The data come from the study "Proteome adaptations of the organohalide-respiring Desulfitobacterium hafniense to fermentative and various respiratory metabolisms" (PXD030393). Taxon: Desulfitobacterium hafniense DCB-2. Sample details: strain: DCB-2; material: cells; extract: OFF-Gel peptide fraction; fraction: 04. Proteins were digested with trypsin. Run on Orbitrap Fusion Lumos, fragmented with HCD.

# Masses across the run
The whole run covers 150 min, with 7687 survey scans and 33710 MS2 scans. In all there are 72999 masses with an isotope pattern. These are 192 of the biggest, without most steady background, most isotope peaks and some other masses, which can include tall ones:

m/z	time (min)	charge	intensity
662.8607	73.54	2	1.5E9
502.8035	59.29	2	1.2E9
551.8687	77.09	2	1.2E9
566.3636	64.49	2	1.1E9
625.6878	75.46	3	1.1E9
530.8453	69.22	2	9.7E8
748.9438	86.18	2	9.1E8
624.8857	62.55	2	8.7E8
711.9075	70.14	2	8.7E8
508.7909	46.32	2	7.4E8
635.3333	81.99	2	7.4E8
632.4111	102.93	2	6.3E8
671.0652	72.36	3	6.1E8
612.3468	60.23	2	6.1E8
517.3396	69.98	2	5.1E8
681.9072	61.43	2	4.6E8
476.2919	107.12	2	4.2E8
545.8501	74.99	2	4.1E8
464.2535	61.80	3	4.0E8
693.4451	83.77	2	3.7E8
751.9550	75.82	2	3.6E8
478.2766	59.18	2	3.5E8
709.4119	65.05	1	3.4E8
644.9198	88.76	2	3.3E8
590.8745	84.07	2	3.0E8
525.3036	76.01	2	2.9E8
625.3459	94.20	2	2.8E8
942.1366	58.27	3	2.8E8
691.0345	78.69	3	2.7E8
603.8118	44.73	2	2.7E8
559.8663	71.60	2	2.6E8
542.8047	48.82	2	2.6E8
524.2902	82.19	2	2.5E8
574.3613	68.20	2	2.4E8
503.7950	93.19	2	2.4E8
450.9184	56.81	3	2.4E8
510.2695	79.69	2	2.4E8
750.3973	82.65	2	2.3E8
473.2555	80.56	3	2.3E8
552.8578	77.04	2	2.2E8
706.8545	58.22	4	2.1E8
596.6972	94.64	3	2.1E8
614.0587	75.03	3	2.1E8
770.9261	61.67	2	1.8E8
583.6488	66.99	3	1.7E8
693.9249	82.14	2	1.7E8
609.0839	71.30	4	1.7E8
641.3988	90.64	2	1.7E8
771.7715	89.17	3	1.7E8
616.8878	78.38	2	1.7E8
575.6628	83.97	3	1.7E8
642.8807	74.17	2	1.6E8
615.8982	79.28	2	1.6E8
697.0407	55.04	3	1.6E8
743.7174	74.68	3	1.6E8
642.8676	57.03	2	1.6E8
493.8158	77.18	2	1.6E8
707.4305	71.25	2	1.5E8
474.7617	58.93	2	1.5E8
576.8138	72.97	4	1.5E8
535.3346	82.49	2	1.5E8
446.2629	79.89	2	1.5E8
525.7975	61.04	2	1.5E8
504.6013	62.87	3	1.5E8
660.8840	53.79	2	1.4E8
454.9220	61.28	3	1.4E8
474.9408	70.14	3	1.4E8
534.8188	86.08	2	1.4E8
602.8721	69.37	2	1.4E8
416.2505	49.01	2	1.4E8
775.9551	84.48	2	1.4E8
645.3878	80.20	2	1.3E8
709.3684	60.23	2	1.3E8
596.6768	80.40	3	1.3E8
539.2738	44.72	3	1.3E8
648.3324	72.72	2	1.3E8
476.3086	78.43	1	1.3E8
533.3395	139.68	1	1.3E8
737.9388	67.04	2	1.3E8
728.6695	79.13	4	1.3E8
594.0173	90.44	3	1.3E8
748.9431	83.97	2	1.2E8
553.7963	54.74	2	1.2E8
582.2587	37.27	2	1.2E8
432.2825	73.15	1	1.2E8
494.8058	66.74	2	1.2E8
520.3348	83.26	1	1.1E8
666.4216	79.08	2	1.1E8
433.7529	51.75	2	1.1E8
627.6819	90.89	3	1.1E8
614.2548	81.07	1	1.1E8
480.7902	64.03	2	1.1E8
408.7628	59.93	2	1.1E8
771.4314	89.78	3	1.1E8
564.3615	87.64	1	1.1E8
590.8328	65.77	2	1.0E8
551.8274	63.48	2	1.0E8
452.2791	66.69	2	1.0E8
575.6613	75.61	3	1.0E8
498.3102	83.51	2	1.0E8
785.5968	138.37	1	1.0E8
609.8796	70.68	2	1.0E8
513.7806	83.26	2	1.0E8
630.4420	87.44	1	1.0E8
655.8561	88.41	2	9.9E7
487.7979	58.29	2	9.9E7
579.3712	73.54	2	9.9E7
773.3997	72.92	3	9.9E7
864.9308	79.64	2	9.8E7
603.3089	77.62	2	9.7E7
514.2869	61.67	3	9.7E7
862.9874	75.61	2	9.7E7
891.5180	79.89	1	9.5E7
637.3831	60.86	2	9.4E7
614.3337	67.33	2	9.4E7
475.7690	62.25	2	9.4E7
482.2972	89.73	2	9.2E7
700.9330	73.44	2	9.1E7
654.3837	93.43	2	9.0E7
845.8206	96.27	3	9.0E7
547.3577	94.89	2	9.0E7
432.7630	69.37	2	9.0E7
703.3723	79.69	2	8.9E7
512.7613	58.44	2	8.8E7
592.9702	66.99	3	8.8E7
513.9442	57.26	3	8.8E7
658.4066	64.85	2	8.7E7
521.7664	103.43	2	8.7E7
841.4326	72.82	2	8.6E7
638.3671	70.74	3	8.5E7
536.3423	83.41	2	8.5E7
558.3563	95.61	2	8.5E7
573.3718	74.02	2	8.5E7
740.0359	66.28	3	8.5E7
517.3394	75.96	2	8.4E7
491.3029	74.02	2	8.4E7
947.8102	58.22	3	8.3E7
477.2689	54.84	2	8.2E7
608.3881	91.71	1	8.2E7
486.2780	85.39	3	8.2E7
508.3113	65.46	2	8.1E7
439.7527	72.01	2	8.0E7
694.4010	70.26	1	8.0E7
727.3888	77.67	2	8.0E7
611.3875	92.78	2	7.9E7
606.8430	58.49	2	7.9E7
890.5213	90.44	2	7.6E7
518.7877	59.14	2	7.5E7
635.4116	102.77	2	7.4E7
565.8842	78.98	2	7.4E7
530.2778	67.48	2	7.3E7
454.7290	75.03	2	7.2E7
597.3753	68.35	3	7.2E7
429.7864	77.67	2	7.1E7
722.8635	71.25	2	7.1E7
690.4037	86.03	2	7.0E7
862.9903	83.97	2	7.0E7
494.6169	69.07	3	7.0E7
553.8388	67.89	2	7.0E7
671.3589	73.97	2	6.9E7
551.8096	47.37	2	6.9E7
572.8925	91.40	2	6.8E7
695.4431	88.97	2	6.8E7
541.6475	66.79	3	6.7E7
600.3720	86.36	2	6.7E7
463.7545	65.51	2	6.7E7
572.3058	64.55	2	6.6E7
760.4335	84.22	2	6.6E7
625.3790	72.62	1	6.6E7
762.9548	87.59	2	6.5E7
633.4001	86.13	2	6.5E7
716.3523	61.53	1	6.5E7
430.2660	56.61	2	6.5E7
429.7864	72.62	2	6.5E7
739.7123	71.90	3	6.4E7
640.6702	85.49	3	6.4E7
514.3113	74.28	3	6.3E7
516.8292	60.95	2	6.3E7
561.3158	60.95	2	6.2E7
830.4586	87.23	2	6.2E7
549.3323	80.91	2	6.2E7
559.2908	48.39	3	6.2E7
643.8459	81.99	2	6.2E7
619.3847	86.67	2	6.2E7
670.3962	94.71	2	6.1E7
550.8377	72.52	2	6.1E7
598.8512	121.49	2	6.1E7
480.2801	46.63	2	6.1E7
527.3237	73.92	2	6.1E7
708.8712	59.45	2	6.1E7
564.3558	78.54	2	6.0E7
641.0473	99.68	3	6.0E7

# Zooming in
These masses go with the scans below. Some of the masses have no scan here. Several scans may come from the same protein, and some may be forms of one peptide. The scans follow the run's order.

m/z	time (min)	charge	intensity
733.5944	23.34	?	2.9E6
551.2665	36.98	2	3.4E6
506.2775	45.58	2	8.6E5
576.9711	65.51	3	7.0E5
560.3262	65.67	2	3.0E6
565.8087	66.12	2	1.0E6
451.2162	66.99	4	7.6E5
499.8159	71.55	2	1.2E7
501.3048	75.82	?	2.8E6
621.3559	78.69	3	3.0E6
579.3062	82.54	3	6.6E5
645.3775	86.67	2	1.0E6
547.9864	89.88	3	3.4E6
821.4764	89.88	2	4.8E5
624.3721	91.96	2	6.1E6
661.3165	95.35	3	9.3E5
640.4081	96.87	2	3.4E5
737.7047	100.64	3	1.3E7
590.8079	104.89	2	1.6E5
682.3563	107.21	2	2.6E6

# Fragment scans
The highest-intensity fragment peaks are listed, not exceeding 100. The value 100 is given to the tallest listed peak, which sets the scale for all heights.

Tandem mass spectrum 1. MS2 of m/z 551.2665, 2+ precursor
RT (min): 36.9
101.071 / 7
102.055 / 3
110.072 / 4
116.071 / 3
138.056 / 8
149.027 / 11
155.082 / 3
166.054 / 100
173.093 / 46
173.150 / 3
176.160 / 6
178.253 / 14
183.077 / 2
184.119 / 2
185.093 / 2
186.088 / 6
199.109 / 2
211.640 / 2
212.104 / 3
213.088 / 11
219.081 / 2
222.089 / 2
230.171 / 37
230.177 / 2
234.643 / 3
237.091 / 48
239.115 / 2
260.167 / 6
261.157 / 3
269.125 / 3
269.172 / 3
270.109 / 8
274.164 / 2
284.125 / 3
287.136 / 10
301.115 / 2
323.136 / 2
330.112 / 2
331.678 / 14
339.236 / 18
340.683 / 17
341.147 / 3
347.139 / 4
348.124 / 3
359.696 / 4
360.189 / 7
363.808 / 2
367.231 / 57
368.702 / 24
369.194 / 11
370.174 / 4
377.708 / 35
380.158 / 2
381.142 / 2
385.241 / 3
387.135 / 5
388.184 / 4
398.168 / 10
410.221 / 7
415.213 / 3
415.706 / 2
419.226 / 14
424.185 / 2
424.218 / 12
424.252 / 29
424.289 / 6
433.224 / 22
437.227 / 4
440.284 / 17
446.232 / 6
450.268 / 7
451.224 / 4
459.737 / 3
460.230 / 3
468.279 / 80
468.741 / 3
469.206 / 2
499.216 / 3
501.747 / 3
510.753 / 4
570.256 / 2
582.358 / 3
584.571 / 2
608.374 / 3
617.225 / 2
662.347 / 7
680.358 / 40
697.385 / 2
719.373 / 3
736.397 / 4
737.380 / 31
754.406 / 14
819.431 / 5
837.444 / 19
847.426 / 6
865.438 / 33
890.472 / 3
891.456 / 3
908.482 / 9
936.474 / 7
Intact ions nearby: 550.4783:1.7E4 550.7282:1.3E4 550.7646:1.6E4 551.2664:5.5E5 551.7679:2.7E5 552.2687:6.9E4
Labelled peaks: 101.071 immonium Q, 102.055 y1-CH4SO, 110.072 immonium H, 166.054 y1, 173.093 y2-CH4SO, 185.093 internal PD-CO, 186.088 internal GQ, 199.109 internal TP, 213.088 internal PD, 219.081 y2-H2O, 230.171 tag ion, 237.091 y2, 270.109 internal PDG, 301.115 internal DGQ, 331.678 b4-H2O++, 339.236 a1, 340.683 b4++, 347.139 y3-H2O, 348.124 y3-NH3, 360.189 b5-H2O++, 367.231 b1, 369.194 b5++, 398.168 internal PDGQ, 424.218 b6-H2O++, 433.224 b6++, 440.284 a2, 450.268 b2-H2O, 459.737 b7-H2O++, 460.230 b7-NH3++, 468.279 b2, 468.741 b7++, 469.206 internal PDGQA, 570.256 y6-CH4SO, 617.225 y6-NH3, 662.347 b4-H2O, 680.358 b4, 719.373 b5-H2O, 737.380 b5, 837.444 a6, 847.426 b6-H2O, 865.438 b6, 908.482 a7, 936.474 b7
Sequence: [TMT6plex]-HTPDGQAM[Oxidation]
ID confidence: confident
Protein: GMP synthase [glutamine-hydrolyzing] (guaA, B8FNW7)

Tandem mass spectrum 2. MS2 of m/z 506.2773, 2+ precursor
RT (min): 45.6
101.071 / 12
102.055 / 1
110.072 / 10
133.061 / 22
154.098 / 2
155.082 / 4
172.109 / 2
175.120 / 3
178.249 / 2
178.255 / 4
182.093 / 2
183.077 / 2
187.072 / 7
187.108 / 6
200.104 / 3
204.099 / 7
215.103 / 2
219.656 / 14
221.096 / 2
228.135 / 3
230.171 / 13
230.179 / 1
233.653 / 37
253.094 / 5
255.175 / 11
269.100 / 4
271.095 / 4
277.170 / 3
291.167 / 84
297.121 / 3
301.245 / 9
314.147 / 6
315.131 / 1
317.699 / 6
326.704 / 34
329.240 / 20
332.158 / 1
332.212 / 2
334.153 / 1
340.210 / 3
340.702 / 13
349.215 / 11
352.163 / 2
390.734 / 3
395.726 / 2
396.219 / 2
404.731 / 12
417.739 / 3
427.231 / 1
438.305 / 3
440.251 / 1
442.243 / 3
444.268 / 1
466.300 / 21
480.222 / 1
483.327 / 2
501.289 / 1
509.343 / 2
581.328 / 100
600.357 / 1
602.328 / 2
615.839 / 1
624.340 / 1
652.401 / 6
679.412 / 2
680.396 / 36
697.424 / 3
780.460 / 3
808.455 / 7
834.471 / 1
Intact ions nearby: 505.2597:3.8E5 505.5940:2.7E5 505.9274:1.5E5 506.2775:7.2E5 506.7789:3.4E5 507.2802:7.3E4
Labelled peaks: 101.071 immonium Q, 110.072 immonium H, 133.061 y1, 172.109 internal QA-CO, 187.072 y2-NH3, 187.108 internal DV-CO, 200.104 internal QA, 204.099 y2, 215.103 internal DV, 228.135 internal VQ, 230.171 tag ion, 253.094 internal HD, 301.245 a1, 314.147 y3-H2O, 315.131 y3-NH3, 329.240 b1, 332.158 y3, 340.702 b4++, 352.163 internal HDV, 395.726 b5-H2O++, 396.219 b5-NH3++, 404.731 b5++, 438.305 a2, 440.251 b6++, 466.300 b2, 480.222 internal HDVQ, 581.328 b3, 652.401 a4, 680.396 b4, 780.460 a5, 808.455 b5
Sequence: [TMT6plex]-VHDVQAN
ID confidence: confident
Protein: Dihydropteroate synthase (Dhaf_0151, B8FZD6)

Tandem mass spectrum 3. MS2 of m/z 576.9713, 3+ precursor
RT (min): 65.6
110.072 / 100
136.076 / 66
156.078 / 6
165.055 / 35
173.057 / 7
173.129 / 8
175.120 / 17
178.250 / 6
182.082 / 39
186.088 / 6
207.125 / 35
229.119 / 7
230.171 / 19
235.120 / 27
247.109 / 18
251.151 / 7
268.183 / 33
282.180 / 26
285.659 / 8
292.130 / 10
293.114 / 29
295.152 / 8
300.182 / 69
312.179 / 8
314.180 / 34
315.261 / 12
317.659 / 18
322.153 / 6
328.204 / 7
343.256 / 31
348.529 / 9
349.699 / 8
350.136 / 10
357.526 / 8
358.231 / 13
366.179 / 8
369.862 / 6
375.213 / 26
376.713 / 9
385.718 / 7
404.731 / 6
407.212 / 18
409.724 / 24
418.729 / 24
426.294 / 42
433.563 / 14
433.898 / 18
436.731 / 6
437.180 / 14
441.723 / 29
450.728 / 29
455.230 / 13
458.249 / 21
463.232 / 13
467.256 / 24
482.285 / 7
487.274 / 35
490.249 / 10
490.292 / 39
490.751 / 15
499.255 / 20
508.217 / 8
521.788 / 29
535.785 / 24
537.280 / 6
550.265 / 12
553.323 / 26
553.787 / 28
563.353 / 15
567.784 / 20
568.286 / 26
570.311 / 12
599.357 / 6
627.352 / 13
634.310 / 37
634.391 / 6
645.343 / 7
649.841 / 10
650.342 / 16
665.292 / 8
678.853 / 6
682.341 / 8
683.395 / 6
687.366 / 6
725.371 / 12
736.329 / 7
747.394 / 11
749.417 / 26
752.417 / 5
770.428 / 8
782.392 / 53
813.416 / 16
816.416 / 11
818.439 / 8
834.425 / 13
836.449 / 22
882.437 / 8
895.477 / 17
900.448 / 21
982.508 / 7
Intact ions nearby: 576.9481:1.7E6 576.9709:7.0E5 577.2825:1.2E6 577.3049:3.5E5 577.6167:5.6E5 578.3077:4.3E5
Labelled peaks: 110.072 immonium H, 175.120 y1, 230.171 tag ion, 295.152 y2-NH3, 312.179 y2, 358.231 b1, 482.285 y4, 487.274 b2, 553.323 y5, 570.311 b3-CH4SO, 634.310 b3, 650.342 y6-H2O, 683.395 b4-CH4SO, 725.371 y7, 747.394 b4, 770.428 b5-CH4SO, 782.392 y8, 816.416 b5-H2O, 834.425 b5, 895.477 y9, 982.508 y10
Sequence: [TMT6plex]-QEM[Oxidation]LSLGGDAAVHR
ID confidence: confident
Protein: Dihydropteroate synthase (Dhaf_0151, B8FZD6)

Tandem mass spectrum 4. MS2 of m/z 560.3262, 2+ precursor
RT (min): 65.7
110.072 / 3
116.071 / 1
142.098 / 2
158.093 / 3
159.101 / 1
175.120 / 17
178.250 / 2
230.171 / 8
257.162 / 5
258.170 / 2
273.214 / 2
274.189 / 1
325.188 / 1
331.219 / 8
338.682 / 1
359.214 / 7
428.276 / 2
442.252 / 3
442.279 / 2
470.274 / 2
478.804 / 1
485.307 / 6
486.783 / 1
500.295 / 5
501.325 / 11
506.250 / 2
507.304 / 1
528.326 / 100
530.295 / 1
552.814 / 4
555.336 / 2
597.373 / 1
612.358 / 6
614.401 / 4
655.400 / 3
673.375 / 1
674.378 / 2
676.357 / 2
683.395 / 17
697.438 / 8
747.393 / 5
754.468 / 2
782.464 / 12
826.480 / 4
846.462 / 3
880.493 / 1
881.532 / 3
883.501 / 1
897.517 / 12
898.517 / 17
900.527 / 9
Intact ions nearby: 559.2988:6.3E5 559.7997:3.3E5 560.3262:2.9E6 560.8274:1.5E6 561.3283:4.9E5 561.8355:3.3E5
Labelled peaks: 158.093 y1-NH3, 175.120 y1, 230.171 tag ion, 257.162 y2-NH3, 274.189 y2, 331.219 a1, 359.214 b1, 442.252 b2-CH4SO, 506.250 b2, 528.326 prec-CH4SO++, 555.336 b3-CH4SO, 597.373 y6-NH3, 612.358 b4-CH4SO, 614.401 y6, 676.357 b4, 683.395 b5-CH4SO, 697.438 y7-CH4SO, 747.393 b5, 782.464 b6-CH4SO, 846.462 b6, 881.532 b7-CH4SO
Sequence: [TMT6plex]-EM[Oxidation]IGAVVR
ID confidence: confident
Protein: Short-chain dehydrogenase/reductase SDR (Dhaf_3341, B8G2K9)

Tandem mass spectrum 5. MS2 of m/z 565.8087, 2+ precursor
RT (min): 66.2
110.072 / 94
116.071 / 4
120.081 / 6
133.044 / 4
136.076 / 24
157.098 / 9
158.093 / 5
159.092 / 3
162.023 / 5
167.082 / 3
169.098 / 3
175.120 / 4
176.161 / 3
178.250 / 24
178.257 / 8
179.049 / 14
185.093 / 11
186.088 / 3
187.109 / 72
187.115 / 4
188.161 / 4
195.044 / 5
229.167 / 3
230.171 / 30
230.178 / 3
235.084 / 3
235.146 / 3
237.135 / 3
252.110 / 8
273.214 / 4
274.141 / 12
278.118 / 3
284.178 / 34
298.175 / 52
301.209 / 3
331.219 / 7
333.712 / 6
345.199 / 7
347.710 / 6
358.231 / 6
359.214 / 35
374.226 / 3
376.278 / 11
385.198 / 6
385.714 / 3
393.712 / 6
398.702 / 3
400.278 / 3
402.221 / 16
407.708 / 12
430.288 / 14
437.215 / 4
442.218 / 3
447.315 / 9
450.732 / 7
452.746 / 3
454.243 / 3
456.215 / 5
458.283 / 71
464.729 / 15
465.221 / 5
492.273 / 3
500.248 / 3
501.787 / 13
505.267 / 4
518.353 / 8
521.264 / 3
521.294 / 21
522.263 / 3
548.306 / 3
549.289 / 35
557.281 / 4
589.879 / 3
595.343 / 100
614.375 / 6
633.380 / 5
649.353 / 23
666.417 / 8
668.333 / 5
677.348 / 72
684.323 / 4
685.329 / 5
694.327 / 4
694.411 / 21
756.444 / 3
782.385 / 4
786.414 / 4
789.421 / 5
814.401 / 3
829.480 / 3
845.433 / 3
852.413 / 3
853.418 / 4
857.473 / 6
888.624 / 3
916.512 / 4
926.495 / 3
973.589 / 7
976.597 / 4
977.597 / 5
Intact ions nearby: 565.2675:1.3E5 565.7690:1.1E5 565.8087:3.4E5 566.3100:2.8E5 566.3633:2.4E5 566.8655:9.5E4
Labelled peaks: 110.072 immonium H, 136.076 immonium Y, 157.098 internal SP-CO, 167.082 internal SP-H2O, 169.098 y2-H2O, 185.093 internal SP, 187.109 y2, 230.171 tag ion, 237.135 internal VH, 274.141 y3, 331.219 a1, 347.710 b4++, 359.214 b1, 430.288 a2, 458.283 b2, 595.343 b3, 666.417 a4, 694.411 b4, 829.480 a5, 857.473 b5, 926.495 b6-H2O
Sequence: [TMT6plex]-EVHVYSPA
ID confidence: fairly confident
Protein: Carboxynorspermidine decarboxylase (Dhaf_1556, B8FP81)

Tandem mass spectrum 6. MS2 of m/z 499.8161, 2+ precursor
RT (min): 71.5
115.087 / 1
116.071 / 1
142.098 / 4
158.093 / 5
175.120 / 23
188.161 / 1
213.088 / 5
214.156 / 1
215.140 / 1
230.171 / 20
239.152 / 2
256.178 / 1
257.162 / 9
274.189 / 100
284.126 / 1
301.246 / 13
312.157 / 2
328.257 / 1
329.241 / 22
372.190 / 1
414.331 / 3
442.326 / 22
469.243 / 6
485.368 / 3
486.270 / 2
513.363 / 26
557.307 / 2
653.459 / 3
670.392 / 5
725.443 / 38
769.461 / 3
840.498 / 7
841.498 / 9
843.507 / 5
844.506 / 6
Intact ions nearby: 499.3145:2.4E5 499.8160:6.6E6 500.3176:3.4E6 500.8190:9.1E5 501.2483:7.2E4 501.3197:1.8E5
Labelled peaks: 158.093 y1-NH3, 175.120 y1, 213.088 internal PD, 230.171 tag ion, 256.178 y2-H2O, 257.162 y2-NH3, 274.189 y2, 284.126 internal APD, 301.246 a1, 312.157 internal PDV, 329.241 b1, 372.190 y3-NH3, 414.331 a2, 442.326 b2, 469.243 y4-NH3, 485.368 a3, 486.270 y4, 513.363 b3, 557.307 y5, 670.392 y6, 725.443 b5
Sequence: [TMT6plex]-VLAPDVR
ID confidence: confident
Protein: Short-chain dehydrogenase/reductase SDR (Dhaf_3341, B8G2K9)

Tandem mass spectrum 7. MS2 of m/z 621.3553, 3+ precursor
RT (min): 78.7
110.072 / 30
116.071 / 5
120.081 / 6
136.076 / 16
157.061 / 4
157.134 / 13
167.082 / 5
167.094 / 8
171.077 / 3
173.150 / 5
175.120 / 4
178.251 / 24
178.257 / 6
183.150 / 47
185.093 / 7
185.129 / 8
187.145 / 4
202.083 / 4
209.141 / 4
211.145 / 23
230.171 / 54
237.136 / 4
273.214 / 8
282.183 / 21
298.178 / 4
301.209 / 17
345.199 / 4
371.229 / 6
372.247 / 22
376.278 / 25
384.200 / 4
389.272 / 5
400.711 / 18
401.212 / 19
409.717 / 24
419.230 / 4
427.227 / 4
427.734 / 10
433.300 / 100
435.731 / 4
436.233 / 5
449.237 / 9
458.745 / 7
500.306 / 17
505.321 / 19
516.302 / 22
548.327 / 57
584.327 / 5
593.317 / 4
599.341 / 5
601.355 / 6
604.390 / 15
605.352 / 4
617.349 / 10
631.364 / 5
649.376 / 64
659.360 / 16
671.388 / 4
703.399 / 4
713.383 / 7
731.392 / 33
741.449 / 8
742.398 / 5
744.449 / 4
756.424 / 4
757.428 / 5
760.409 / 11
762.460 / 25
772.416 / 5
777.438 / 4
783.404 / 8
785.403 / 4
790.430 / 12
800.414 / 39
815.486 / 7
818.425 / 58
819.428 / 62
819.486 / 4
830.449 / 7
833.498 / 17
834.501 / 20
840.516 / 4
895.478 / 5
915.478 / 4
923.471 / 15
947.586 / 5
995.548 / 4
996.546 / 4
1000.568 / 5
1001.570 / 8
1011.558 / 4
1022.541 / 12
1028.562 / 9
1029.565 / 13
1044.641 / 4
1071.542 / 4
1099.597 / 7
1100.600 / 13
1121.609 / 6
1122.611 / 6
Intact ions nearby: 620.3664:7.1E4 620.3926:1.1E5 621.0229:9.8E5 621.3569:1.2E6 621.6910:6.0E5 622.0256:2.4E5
Labelled peaks: 110.072 immonium H, 136.076 immonium Y, 230.171 tag ion, 371.229 y4++, 376.278 y1, 505.321 y2, 604.390 y3, 631.364 a4, 659.360 b4, 741.449 y4, 742.398 b5-H2O, 760.409 b5, 840.516 y5, 895.478 a6, 923.471 b6, 1022.541 b7, 1121.609 b8, 1122.611 b8 isotope
Sequence: [TMT6plex]-LNSDTYVVHVEK[TMT6plex]
ID confidence: fairly confident
Protein: Phosphatidylglycerol lysyltransferase C-terminal domain-containing protein (Dhaf_2382, B8FTH7)

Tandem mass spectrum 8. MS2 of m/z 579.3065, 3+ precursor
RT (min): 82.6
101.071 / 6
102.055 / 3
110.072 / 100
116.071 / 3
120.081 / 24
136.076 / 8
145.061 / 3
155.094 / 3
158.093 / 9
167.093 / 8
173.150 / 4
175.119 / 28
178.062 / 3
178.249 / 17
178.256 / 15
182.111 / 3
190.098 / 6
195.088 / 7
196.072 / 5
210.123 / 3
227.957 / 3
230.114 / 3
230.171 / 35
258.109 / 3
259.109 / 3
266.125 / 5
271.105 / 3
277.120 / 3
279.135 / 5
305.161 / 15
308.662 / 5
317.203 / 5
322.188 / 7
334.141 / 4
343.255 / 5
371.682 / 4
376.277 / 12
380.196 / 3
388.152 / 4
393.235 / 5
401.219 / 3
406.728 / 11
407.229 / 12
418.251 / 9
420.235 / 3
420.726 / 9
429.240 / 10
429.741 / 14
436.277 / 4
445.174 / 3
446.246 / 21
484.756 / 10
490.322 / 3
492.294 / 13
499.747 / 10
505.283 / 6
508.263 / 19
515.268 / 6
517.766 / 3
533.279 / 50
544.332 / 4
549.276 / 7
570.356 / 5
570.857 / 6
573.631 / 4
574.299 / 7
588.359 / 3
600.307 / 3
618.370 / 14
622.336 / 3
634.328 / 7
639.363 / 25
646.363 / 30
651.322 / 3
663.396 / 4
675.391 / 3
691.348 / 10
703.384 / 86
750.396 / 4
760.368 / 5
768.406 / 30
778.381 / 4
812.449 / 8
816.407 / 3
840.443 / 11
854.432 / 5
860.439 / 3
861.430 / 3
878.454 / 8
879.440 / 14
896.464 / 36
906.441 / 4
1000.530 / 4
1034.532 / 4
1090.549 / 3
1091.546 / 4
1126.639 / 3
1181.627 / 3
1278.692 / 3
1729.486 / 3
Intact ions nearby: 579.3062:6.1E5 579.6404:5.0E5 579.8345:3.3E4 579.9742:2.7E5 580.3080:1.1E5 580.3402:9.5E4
Labelled peaks: 101.071 immonium Q, 102.055 immonium E, 110.072 immonium H, 120.081 immonium F, 158.093 y1-NH3, 167.093 internal GH-CO, 175.119 y1, 195.088 internal GH, 230.114 internal QE-CO, 230.171 tag ion, 258.109 internal QE, 259.109 internal EF-H2O, 266.125 internal HQ, 277.120 internal EF, 305.161 y2-NH3, 317.203 b1, 322.188 y2, 334.141 internal EFG, 418.251 a2, 420.726 b6++, 446.246 b2, 484.756 b7++, 492.294 y4, 505.283 a3, 508.263 y8-H2O++, 515.268 b3-H2O, 533.279 b3, 549.276 b8++, 573.631 prec-NH3+++, 618.370 a4, 622.336 y5-NH3, 639.363 y5, 646.363 b4, 651.322 b10++, 675.391 a5, 703.384 b5, 750.396 y6-H2O, 768.406 y6, 812.449 a6, 840.443 b6, 878.454 y7-H2O, 879.440 y7-NH3, 896.464 y7, 1090.549 y9
Sequence: [TMT6plex]-SESLGHQEFGIFR
ID confidence: confident
Protein: Altronate dehydratase (Dhaf_3275, B8G2E3)

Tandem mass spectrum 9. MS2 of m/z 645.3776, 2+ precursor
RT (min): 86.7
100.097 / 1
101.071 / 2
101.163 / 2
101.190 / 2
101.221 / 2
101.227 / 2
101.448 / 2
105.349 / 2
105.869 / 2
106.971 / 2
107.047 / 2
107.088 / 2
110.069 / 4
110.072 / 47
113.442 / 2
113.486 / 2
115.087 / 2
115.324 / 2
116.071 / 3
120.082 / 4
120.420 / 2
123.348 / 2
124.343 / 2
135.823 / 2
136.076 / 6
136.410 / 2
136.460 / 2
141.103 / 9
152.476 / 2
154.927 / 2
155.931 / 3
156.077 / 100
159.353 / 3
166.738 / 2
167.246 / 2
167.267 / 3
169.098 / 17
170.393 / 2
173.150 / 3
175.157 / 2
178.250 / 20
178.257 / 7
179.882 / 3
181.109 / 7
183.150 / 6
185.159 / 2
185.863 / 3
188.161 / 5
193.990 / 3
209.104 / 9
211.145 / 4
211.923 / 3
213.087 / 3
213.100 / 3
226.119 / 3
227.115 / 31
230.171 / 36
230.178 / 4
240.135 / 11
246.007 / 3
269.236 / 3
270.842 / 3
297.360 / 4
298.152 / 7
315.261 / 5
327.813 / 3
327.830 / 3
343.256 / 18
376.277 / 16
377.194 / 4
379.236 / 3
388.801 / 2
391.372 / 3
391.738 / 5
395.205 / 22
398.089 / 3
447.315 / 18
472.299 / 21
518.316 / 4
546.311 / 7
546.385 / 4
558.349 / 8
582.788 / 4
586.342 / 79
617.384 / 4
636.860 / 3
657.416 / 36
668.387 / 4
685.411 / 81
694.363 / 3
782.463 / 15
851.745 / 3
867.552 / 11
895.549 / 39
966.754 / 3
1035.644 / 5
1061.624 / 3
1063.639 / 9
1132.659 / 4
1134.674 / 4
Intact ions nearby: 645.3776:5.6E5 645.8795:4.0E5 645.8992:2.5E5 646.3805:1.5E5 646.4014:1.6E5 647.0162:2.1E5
Labelled peaks: 110.072 immonium H, 141.103 internal PA-CO, 156.077 y1, 169.098 internal PA, 183.150 internal PL-CO, 209.104 y2-H2O, 211.145 internal PL, 227.115 y2, 230.171 tag ion, 240.135 internal PAA, 298.152 y3, 315.261 a1, 343.256 b1, 377.194 y4-H2O, 379.236 internal PLPA, 395.205 y4, 472.299 b2, 558.349 a3, 586.342 b3, 636.860 prec-NH3++, 657.416 a4, 668.387 b4-NH3, 685.411 b4, 782.463 b5, 867.552 a6, 895.549 b6, 1035.644 a8, 1063.639 b8, 1134.674 b9
Sequence: [TMT6plex]-LENVPLPAAH
ID confidence: confident
Protein: Dihydropteroate synthase (Dhaf_0151, B8FZD6)

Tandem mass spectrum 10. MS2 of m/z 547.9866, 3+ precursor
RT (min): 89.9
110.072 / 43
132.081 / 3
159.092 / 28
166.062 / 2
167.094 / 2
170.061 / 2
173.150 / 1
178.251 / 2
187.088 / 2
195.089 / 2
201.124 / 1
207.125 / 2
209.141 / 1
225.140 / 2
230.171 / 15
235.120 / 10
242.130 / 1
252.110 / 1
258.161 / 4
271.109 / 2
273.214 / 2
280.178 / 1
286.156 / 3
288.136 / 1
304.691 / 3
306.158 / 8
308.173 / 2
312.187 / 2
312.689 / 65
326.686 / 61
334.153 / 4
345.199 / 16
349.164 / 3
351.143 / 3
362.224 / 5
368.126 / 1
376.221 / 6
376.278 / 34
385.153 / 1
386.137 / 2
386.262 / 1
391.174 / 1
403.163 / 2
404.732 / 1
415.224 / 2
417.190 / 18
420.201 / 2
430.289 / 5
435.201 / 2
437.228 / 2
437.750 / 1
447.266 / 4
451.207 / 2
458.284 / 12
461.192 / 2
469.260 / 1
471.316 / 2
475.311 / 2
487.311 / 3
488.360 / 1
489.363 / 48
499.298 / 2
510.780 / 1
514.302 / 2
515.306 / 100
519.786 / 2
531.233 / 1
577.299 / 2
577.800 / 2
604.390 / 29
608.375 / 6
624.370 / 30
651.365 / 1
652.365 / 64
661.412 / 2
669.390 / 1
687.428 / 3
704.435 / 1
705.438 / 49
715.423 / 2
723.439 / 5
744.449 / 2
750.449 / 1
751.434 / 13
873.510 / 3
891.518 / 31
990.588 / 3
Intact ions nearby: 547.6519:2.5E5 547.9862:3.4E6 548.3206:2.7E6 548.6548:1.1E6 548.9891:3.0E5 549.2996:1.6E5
Labelled peaks: 110.072 immonium H, 159.092 immonium W, 167.094 internal GH-CO, 195.089 internal GH, 230.171 tag ion, 258.161 internal VW-CO, 286.156 internal VW, 288.136 internal WT, 308.173 internal LGH, 326.686 b4++, 345.199 b1, 376.221 b5++, 376.278 y1, 385.153 internal WTD-H2O, 403.163 internal WTD, 430.289 a2, 437.750 y5-NH3++, 458.284 b2, 469.260 b6++, 487.311 a3, 489.363 y2, 510.780 b7-H2O++, 515.306 b3, 519.786 b7++, 577.299 b8++, 577.800 b8++ isotope, 604.390 y3, 624.370 a4, 652.365 b4, 687.428 y4-H2O, 705.438 y4, 723.439 a5, 751.434 b5, 873.510 y5-H2O, 891.518 y5, 990.588 y6
Sequence: [TMT6plex]-DLGHVWTDIK[TMT6plex]
ID confidence: confident
Protein: Uncharacterized protein (Dhaf_0076, B8FY40)

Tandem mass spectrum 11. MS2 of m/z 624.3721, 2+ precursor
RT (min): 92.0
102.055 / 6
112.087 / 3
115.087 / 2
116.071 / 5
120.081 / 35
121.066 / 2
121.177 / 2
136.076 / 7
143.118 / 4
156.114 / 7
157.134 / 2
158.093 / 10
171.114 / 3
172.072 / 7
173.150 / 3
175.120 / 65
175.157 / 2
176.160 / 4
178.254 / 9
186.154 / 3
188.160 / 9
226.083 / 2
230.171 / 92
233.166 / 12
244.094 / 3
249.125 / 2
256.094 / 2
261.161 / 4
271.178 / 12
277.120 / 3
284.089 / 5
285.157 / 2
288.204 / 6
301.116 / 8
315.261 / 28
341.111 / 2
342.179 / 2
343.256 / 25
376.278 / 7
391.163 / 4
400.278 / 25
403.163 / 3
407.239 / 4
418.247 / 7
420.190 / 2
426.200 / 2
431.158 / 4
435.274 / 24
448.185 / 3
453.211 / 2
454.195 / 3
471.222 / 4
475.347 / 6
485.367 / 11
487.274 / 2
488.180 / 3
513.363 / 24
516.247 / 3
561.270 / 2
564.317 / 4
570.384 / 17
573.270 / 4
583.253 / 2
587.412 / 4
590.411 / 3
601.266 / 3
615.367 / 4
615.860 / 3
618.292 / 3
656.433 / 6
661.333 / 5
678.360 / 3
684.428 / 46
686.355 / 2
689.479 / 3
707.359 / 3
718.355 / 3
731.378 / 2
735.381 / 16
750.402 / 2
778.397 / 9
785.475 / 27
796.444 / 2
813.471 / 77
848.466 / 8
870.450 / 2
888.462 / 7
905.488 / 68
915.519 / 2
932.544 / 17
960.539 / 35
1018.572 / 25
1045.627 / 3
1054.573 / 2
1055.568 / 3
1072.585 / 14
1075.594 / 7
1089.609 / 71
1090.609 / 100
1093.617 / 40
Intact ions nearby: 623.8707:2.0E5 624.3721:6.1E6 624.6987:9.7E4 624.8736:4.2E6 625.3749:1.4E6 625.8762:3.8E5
Labelled peaks: 102.055 immonium E, 112.087 immonium R-NH3, 120.081 immonium F, 143.118 internal GI-CO, 158.093 y1-NH3, 171.114 internal GI, 172.072 internal GN, 175.120 y1, 226.083 internal NE-H2O, 230.171 tag ion, 233.166 internal FI-CO, 244.094 internal NE, 249.125 internal EF-CO, 261.161 internal FI, 271.178 y2-NH3, 277.120 internal EF, 285.157 internal IGN, 288.204 y2, 301.116 internal GNE, 315.261 a1, 342.179 internal GIGN, 343.256 b1, 391.163 internal NEF, 400.278 b2, 418.247 y3-NH3, 435.274 y3, 448.185 internal GNEF, 485.367 a3, 513.363 b3, 564.317 y4, 570.384 b4, 615.367 prec-H2O++, 615.860 prec-NH3++, 656.433 a5, 661.333 y5-NH3, 678.360 y5, 684.428 b5, 718.355 y6-NH3, 735.381 y6, 785.475 a6, 796.444 b6-NH3, 813.471 b6, 848.466 y7, 888.462 y8-NH3, 905.488 y8, 932.544 a7, 960.539 b7
Sequence: [TMT6plex]-IGIGNEFIR
ID confidence: confident
Protein: GMP synthase [glutamine-hydrolyzing] (guaA, B8FNW7)

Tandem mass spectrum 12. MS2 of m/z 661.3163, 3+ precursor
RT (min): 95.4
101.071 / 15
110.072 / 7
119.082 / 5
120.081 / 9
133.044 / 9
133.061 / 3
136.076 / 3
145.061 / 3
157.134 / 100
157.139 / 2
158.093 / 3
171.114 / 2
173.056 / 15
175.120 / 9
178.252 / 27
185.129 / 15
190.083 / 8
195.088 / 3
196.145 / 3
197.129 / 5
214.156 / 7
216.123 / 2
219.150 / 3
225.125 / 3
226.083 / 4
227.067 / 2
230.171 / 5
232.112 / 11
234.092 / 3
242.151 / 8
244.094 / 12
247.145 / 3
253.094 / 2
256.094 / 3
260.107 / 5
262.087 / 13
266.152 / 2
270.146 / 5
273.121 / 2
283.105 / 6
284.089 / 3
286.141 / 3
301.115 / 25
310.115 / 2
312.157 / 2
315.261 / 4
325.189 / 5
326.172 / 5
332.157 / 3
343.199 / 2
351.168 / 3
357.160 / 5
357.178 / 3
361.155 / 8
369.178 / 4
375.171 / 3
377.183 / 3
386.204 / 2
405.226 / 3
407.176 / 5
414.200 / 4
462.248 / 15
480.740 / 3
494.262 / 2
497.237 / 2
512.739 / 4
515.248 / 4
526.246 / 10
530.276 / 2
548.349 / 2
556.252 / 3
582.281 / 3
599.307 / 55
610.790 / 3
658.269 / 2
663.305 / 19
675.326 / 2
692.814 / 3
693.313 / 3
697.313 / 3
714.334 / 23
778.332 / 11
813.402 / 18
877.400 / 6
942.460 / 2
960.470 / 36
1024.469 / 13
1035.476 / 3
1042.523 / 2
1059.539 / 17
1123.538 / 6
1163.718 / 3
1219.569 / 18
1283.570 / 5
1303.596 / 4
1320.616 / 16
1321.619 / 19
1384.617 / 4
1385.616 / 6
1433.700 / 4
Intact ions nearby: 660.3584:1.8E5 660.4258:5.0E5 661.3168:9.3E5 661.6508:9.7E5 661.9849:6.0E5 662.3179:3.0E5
Labelled peaks: 101.071 immonium Q, 110.072 immonium H, 120.081 immonium F, 133.044 immonium C(cam), 157.134 a2, 158.093 y1-NH3, 175.120 y1, 185.129 b2, 214.156 a3, 242.151 b3, 286.141 internal IGD, 301.115 internal GDQ, 310.115 internal DHG, 325.189 internal QLT-H2O, 332.157 y5++, 343.199 internal QLT, 357.160 internal LTC[Carbamidomethyl]-H2O, 357.178 b4, 361.155 internal TC[Carbamidomethyl]V, 375.171 internal LTC[Carbamidomethyl], 405.226 y3-CH4SO, 407.176 internal C[Carbamidomethyl]VF, 414.200 internal IGDQ, 462.248 y4-CH4SO, 480.740 y8-CH4SO++, 512.739 y8++, 526.246 y4, 599.307 y5-CH4SO, 663.305 y5, 692.814 y11++, 693.313 y11++ isotope, 714.334 y6-CH4SO, 778.332 y6, 813.402 y7-CH4SO, 877.400 y7, 960.470 y8-CH4SO, 1024.469 y8, 1059.539 y9-CH4SO, 1123.538 y9, 1219.569 y10-CH4SO, 1283.570 y10, 1320.616 y11-CH4SO, 1321.619 y11-CH4SO isotope, 1384.617 y11, 1385.616 y11 isotope, 1433.700 y12-CH4SO
Sequence: AIGDQLTC[Carbamidomethyl]VFVDHGFM[Oxidation]R
ID confidence: confident
Protein: GMP synthase [glutamine-hydrolyzing] (guaA, B8FNW7)

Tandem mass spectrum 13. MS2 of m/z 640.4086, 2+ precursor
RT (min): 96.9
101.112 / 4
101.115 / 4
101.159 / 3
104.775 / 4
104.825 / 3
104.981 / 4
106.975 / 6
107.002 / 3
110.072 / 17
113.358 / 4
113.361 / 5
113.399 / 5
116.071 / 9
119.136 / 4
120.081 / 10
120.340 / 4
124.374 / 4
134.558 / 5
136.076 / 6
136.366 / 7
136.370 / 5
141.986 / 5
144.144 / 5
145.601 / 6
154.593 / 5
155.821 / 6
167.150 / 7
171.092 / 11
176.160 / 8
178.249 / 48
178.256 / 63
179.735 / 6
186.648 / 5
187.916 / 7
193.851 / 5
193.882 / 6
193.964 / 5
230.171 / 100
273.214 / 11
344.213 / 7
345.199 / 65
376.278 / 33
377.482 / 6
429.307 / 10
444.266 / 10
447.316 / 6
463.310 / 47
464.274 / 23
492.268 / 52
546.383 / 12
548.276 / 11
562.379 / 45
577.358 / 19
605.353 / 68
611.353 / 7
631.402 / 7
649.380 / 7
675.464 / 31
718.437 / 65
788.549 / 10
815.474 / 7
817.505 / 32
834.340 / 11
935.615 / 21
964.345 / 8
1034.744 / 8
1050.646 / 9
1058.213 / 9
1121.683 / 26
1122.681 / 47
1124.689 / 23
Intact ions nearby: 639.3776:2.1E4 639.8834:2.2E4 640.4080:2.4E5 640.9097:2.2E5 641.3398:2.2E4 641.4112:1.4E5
Labelled peaks: 120.081 immonium F, 230.171 tag ion, 345.199 b1, 376.278 y1, 463.310 y2, 464.274 a2, 492.268 b2, 562.379 y3, 577.358 a3, 605.353 b3, 631.402 prec-H2O++, 675.464 y4, 718.437 b4, 788.549 y5, 817.505 b5, 935.615 y6
Sequence: [TMT6plex]-DFLIVSK[TMT6plex]
ID confidence: confident
Protein: UPF0735 ACT domain-containing protein DSY2247 (DSY2247, Q24VA6)

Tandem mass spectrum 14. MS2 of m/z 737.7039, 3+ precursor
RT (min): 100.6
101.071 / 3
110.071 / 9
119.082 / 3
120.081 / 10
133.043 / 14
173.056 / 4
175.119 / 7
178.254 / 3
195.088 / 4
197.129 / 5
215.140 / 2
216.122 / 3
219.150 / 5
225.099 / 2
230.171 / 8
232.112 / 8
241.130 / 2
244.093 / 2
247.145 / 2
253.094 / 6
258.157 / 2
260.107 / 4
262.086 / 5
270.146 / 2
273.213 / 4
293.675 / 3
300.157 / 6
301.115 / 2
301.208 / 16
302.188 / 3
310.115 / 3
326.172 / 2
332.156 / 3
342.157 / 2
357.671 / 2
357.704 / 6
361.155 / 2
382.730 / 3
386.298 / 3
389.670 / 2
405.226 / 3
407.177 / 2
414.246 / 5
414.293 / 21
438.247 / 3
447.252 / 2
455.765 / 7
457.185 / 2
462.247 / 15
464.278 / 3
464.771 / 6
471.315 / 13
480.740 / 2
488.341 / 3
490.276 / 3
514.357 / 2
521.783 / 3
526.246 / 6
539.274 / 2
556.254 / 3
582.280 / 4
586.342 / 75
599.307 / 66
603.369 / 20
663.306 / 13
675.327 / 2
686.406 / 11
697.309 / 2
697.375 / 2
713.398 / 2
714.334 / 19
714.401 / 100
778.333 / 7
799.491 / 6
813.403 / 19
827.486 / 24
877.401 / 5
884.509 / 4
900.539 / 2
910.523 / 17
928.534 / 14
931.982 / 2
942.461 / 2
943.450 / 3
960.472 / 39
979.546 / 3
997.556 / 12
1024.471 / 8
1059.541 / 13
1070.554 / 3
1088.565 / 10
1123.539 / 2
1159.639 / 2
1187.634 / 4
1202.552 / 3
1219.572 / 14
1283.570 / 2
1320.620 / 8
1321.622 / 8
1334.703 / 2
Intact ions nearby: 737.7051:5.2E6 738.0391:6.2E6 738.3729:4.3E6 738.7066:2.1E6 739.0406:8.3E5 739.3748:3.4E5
Relative to scan 12, this peptide measures about 229.16 Da heavier. Shared peaks include that scan's y4, y5, y5++, y6, y7, y8, y9 and y10. Moved by the same mass: scan 12's b2 to 414.293, b3 to 471.315, b4 to 586.342.
Labelled peaks: 101.071 immonium Q, 110.071 immonium H, 120.081 immonium F, 133.043 immonium C(cam), 173.056 internal GD, 175.119 y1, 195.088 internal HG, 197.129 internal LT-H2O, 215.140 internal LT, 219.150 internal VF-CO, 225.099 internal DH-CO, 230.171 tag ion, 232.112 internal C[Carbamidomethyl]V-CO, 244.093 internal DQ, 247.145 internal VF, 253.094 internal DH, 258.157 y2-CH4SO, 260.107 internal C[Carbamidomethyl]V, 262.086 internal TC[Carbamidomethyl], 273.213 a1, 300.157 y5-CH4SO++, 301.115 internal GDQ, 301.208 b1, 310.115 internal DHG, 332.156 y5++, 342.157 internal HGF, 357.671 y6-CH4SO++, 361.155 internal TC[Carbamidomethyl]V, 386.298 a2, 389.670 y6++, 405.226 y3-CH4SO, 407.177 internal C[Carbamidomethyl]VF, 414.293 b2, 457.185 internal DHGF, 462.247 y4-CH4SO, 471.315 b3, 526.246 y4, 586.342 b4, 599.307 y5-CH4SO, 663.306 y5, 686.406 a5, 697.375 b5-NH3, 714.334 y6-CH4SO, 714.401 b5, 778.333 y6, 799.491 a6, 813.403 y7-CH4SO, 827.486 b6, 877.401 y7, 900.539 a7, 910.523 b7-H2O, 928.534 b7, 960.472 y8-CH4SO, 1024.471 y8, 1059.541 y9-CH4SO, 1070.554 b8-H2O, 1088.565 b8, 1123.539 y9, 1159.639 a9, 1187.634 b9, 1219.572 y10-CH4SO, 1283.570 y10, 1320.620 y11-CH4SO, 1321.622 y11-CH4SO isotope, 1334.703 b10
Sequence: [TMT6plex]-AIGDQLTC[Carbamidomethyl]VFVDHGFM[Oxidation]R
ID confidence: confident
Protein: GMP synthase [glutamine-hydrolyzing] (guaA, B8FNW7)

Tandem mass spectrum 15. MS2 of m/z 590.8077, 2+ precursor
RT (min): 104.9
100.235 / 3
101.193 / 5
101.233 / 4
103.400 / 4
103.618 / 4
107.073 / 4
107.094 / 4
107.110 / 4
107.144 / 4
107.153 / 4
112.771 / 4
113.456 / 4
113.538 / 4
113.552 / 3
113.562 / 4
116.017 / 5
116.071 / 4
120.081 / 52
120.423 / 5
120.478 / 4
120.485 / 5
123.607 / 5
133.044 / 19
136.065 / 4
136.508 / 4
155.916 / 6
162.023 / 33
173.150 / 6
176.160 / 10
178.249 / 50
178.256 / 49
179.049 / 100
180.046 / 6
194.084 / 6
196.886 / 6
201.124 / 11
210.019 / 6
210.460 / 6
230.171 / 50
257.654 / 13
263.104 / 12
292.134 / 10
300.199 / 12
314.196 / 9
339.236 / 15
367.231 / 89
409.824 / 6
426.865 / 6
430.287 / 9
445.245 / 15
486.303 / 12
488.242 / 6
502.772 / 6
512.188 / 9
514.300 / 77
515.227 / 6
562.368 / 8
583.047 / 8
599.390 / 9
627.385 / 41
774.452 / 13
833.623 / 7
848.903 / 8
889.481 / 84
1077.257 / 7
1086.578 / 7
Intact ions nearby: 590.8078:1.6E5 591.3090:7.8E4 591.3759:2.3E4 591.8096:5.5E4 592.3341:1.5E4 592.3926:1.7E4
Labelled peaks: 120.081 immonium F, 133.044 immonium C(cam), 179.049 y1, 230.171 tag ion, 263.104 internal FD, 292.134 y2, 339.236 a1, 367.231 b1, 445.245 b5++, 486.303 a2, 514.300 b2, 599.390 a3, 627.385 b3, 774.452 b4, 889.481 b5
Sequence: [TMT6plex]-HFLFDIC[Carbamidomethyl]
ID confidence: confident
Protein: GMP synthase [glutamine-hydrolyzing] (guaA, B8FNW7)

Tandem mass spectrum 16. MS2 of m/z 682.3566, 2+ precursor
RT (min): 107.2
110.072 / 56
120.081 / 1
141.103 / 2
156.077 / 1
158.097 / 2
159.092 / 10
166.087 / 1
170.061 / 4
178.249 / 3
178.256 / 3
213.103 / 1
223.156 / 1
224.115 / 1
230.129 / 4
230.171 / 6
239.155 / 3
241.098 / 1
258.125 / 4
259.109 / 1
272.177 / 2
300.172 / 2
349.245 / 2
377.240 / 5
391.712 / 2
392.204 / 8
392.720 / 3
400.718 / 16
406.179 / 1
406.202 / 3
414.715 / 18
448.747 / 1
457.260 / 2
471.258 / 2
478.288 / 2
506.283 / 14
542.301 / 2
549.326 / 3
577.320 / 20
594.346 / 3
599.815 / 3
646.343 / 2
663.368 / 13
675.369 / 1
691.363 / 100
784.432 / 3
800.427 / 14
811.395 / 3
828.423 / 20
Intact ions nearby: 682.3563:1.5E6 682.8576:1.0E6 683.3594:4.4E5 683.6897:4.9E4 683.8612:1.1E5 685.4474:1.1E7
Labelled peaks: 110.072 immonium H, 120.081 immonium F, 159.092 immonium W, 166.087 y1, 230.129 internal WA-CO, 230.171 tag ion, 258.125 internal WA, 272.177 internal IW-CO, 300.172 internal IW, 349.245 a1, 377.240 b1, 406.202 b5-NH3++, 414.715 b5++, 471.258 b6++, 478.288 a2, 506.283 b2, 549.326 a3, 577.320 b3, 599.815 b8++, 663.368 a4, 691.363 b4, 800.427 a5, 811.395 b5-NH3, 828.423 b5
Sequence: [TMT6plex]-FEANHIWAF
ID confidence: confident
Protein: Phosphatidylglycerol lysyltransferase C-terminal domain-containing protein (Dhaf_2382, B8FTH7)

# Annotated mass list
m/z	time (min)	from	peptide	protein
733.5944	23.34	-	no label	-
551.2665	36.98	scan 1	[TMT6plex]-HTPDGQAM[Oxidation]	guaA
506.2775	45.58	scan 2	[TMT6plex]-VHDVQAN	Dihydropteroate synthase (B8FZD6)
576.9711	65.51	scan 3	[TMT6plex]-QEM[Oxidation]LSLGGDAAVHR	Dihydropteroate synthase (B8FZD6)
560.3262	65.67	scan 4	[TMT6plex]-EM[Oxidation]IGAVVR	Short-chain dehydrogenase/reductase SDR (B8G2K9)
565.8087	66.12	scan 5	[TMT6plex]-EVHVYSPA	Carboxynorspermidine decarboxylase (B8FP81)
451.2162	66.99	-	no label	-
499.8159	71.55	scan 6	[TMT6plex]-VLAPDVR	Short-chain dehydrogenase/reductase SDR (B8G2K9)
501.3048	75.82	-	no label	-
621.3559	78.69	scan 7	[TMT6plex]-LNSDTYVVHVEK[TMT6plex]	Phosphatidylglycerol lysyltransferase C-terminal domain-containing protein (B8FTH7)
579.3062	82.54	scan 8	[TMT6plex]-SESLGHQEFGIFR	Altronate dehydratase (B8G2E3)
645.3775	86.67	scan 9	[TMT6plex]-LENVPLPAAH	Dihydropteroate synthase (B8FZD6)
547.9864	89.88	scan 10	[TMT6plex]-DLGHVWTDIK[TMT6plex]	Uncharacterized protein (B8FY40)
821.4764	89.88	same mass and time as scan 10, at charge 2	[TMT6plex]-DLGHVWTDIK[TMT6plex]	Uncharacterized protein (B8FY40)
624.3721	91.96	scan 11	[TMT6plex]-IGIGNEFIR	guaA
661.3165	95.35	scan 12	AIGDQLTC[Carbamidomethyl]VFVDHGFM[Oxidation]R	guaA
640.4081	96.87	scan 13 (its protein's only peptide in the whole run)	[TMT6plex]-DFLIVSK[TMT6plex]	DSY2247 (rests on one peptide)
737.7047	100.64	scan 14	[TMT6plex]-AIGDQLTC[Carbamidomethyl]VFVDHGFM[Oxidation]R	guaA
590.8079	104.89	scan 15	[TMT6plex]-HFLFDIC[Carbamidomethyl]	guaA
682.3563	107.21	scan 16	[TMT6plex]-FEANHIWAF	Phosphatidylglycerol lysyltransferase C-terminal domain-containing protein (B8FTH7)

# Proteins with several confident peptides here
- Scans 1, 11, 12, 14 and 15: 4 peptides of GMP synthase [glutamine-hydrolyzing] (guaA, B8FNW7). These scans cover residues 174-181, 184-190, 238-254 and 297-305 of its 510 residues.
- Scans 2, 3 and 9: 3 peptides of Dihydropteroate synthase (Dhaf_0151, B8FZD6). These scans cover residues 45-54, 58-71 and 379-385 of its 407 residues.
- Scans 4 and 6: 2 peptides of Short-chain dehydrogenase/reductase SDR (Dhaf_3341, B8G2K9). These scans cover residues 71-78 and 173-179 of its 245 residues.
- Scans 7 and 16: 2 peptides of Phosphatidylglycerol lysyltransferase C-terminal domain-containing protein (Dhaf_2382, B8FTH7). These scans cover residues 148-156 and 225-236 of its 299 residues.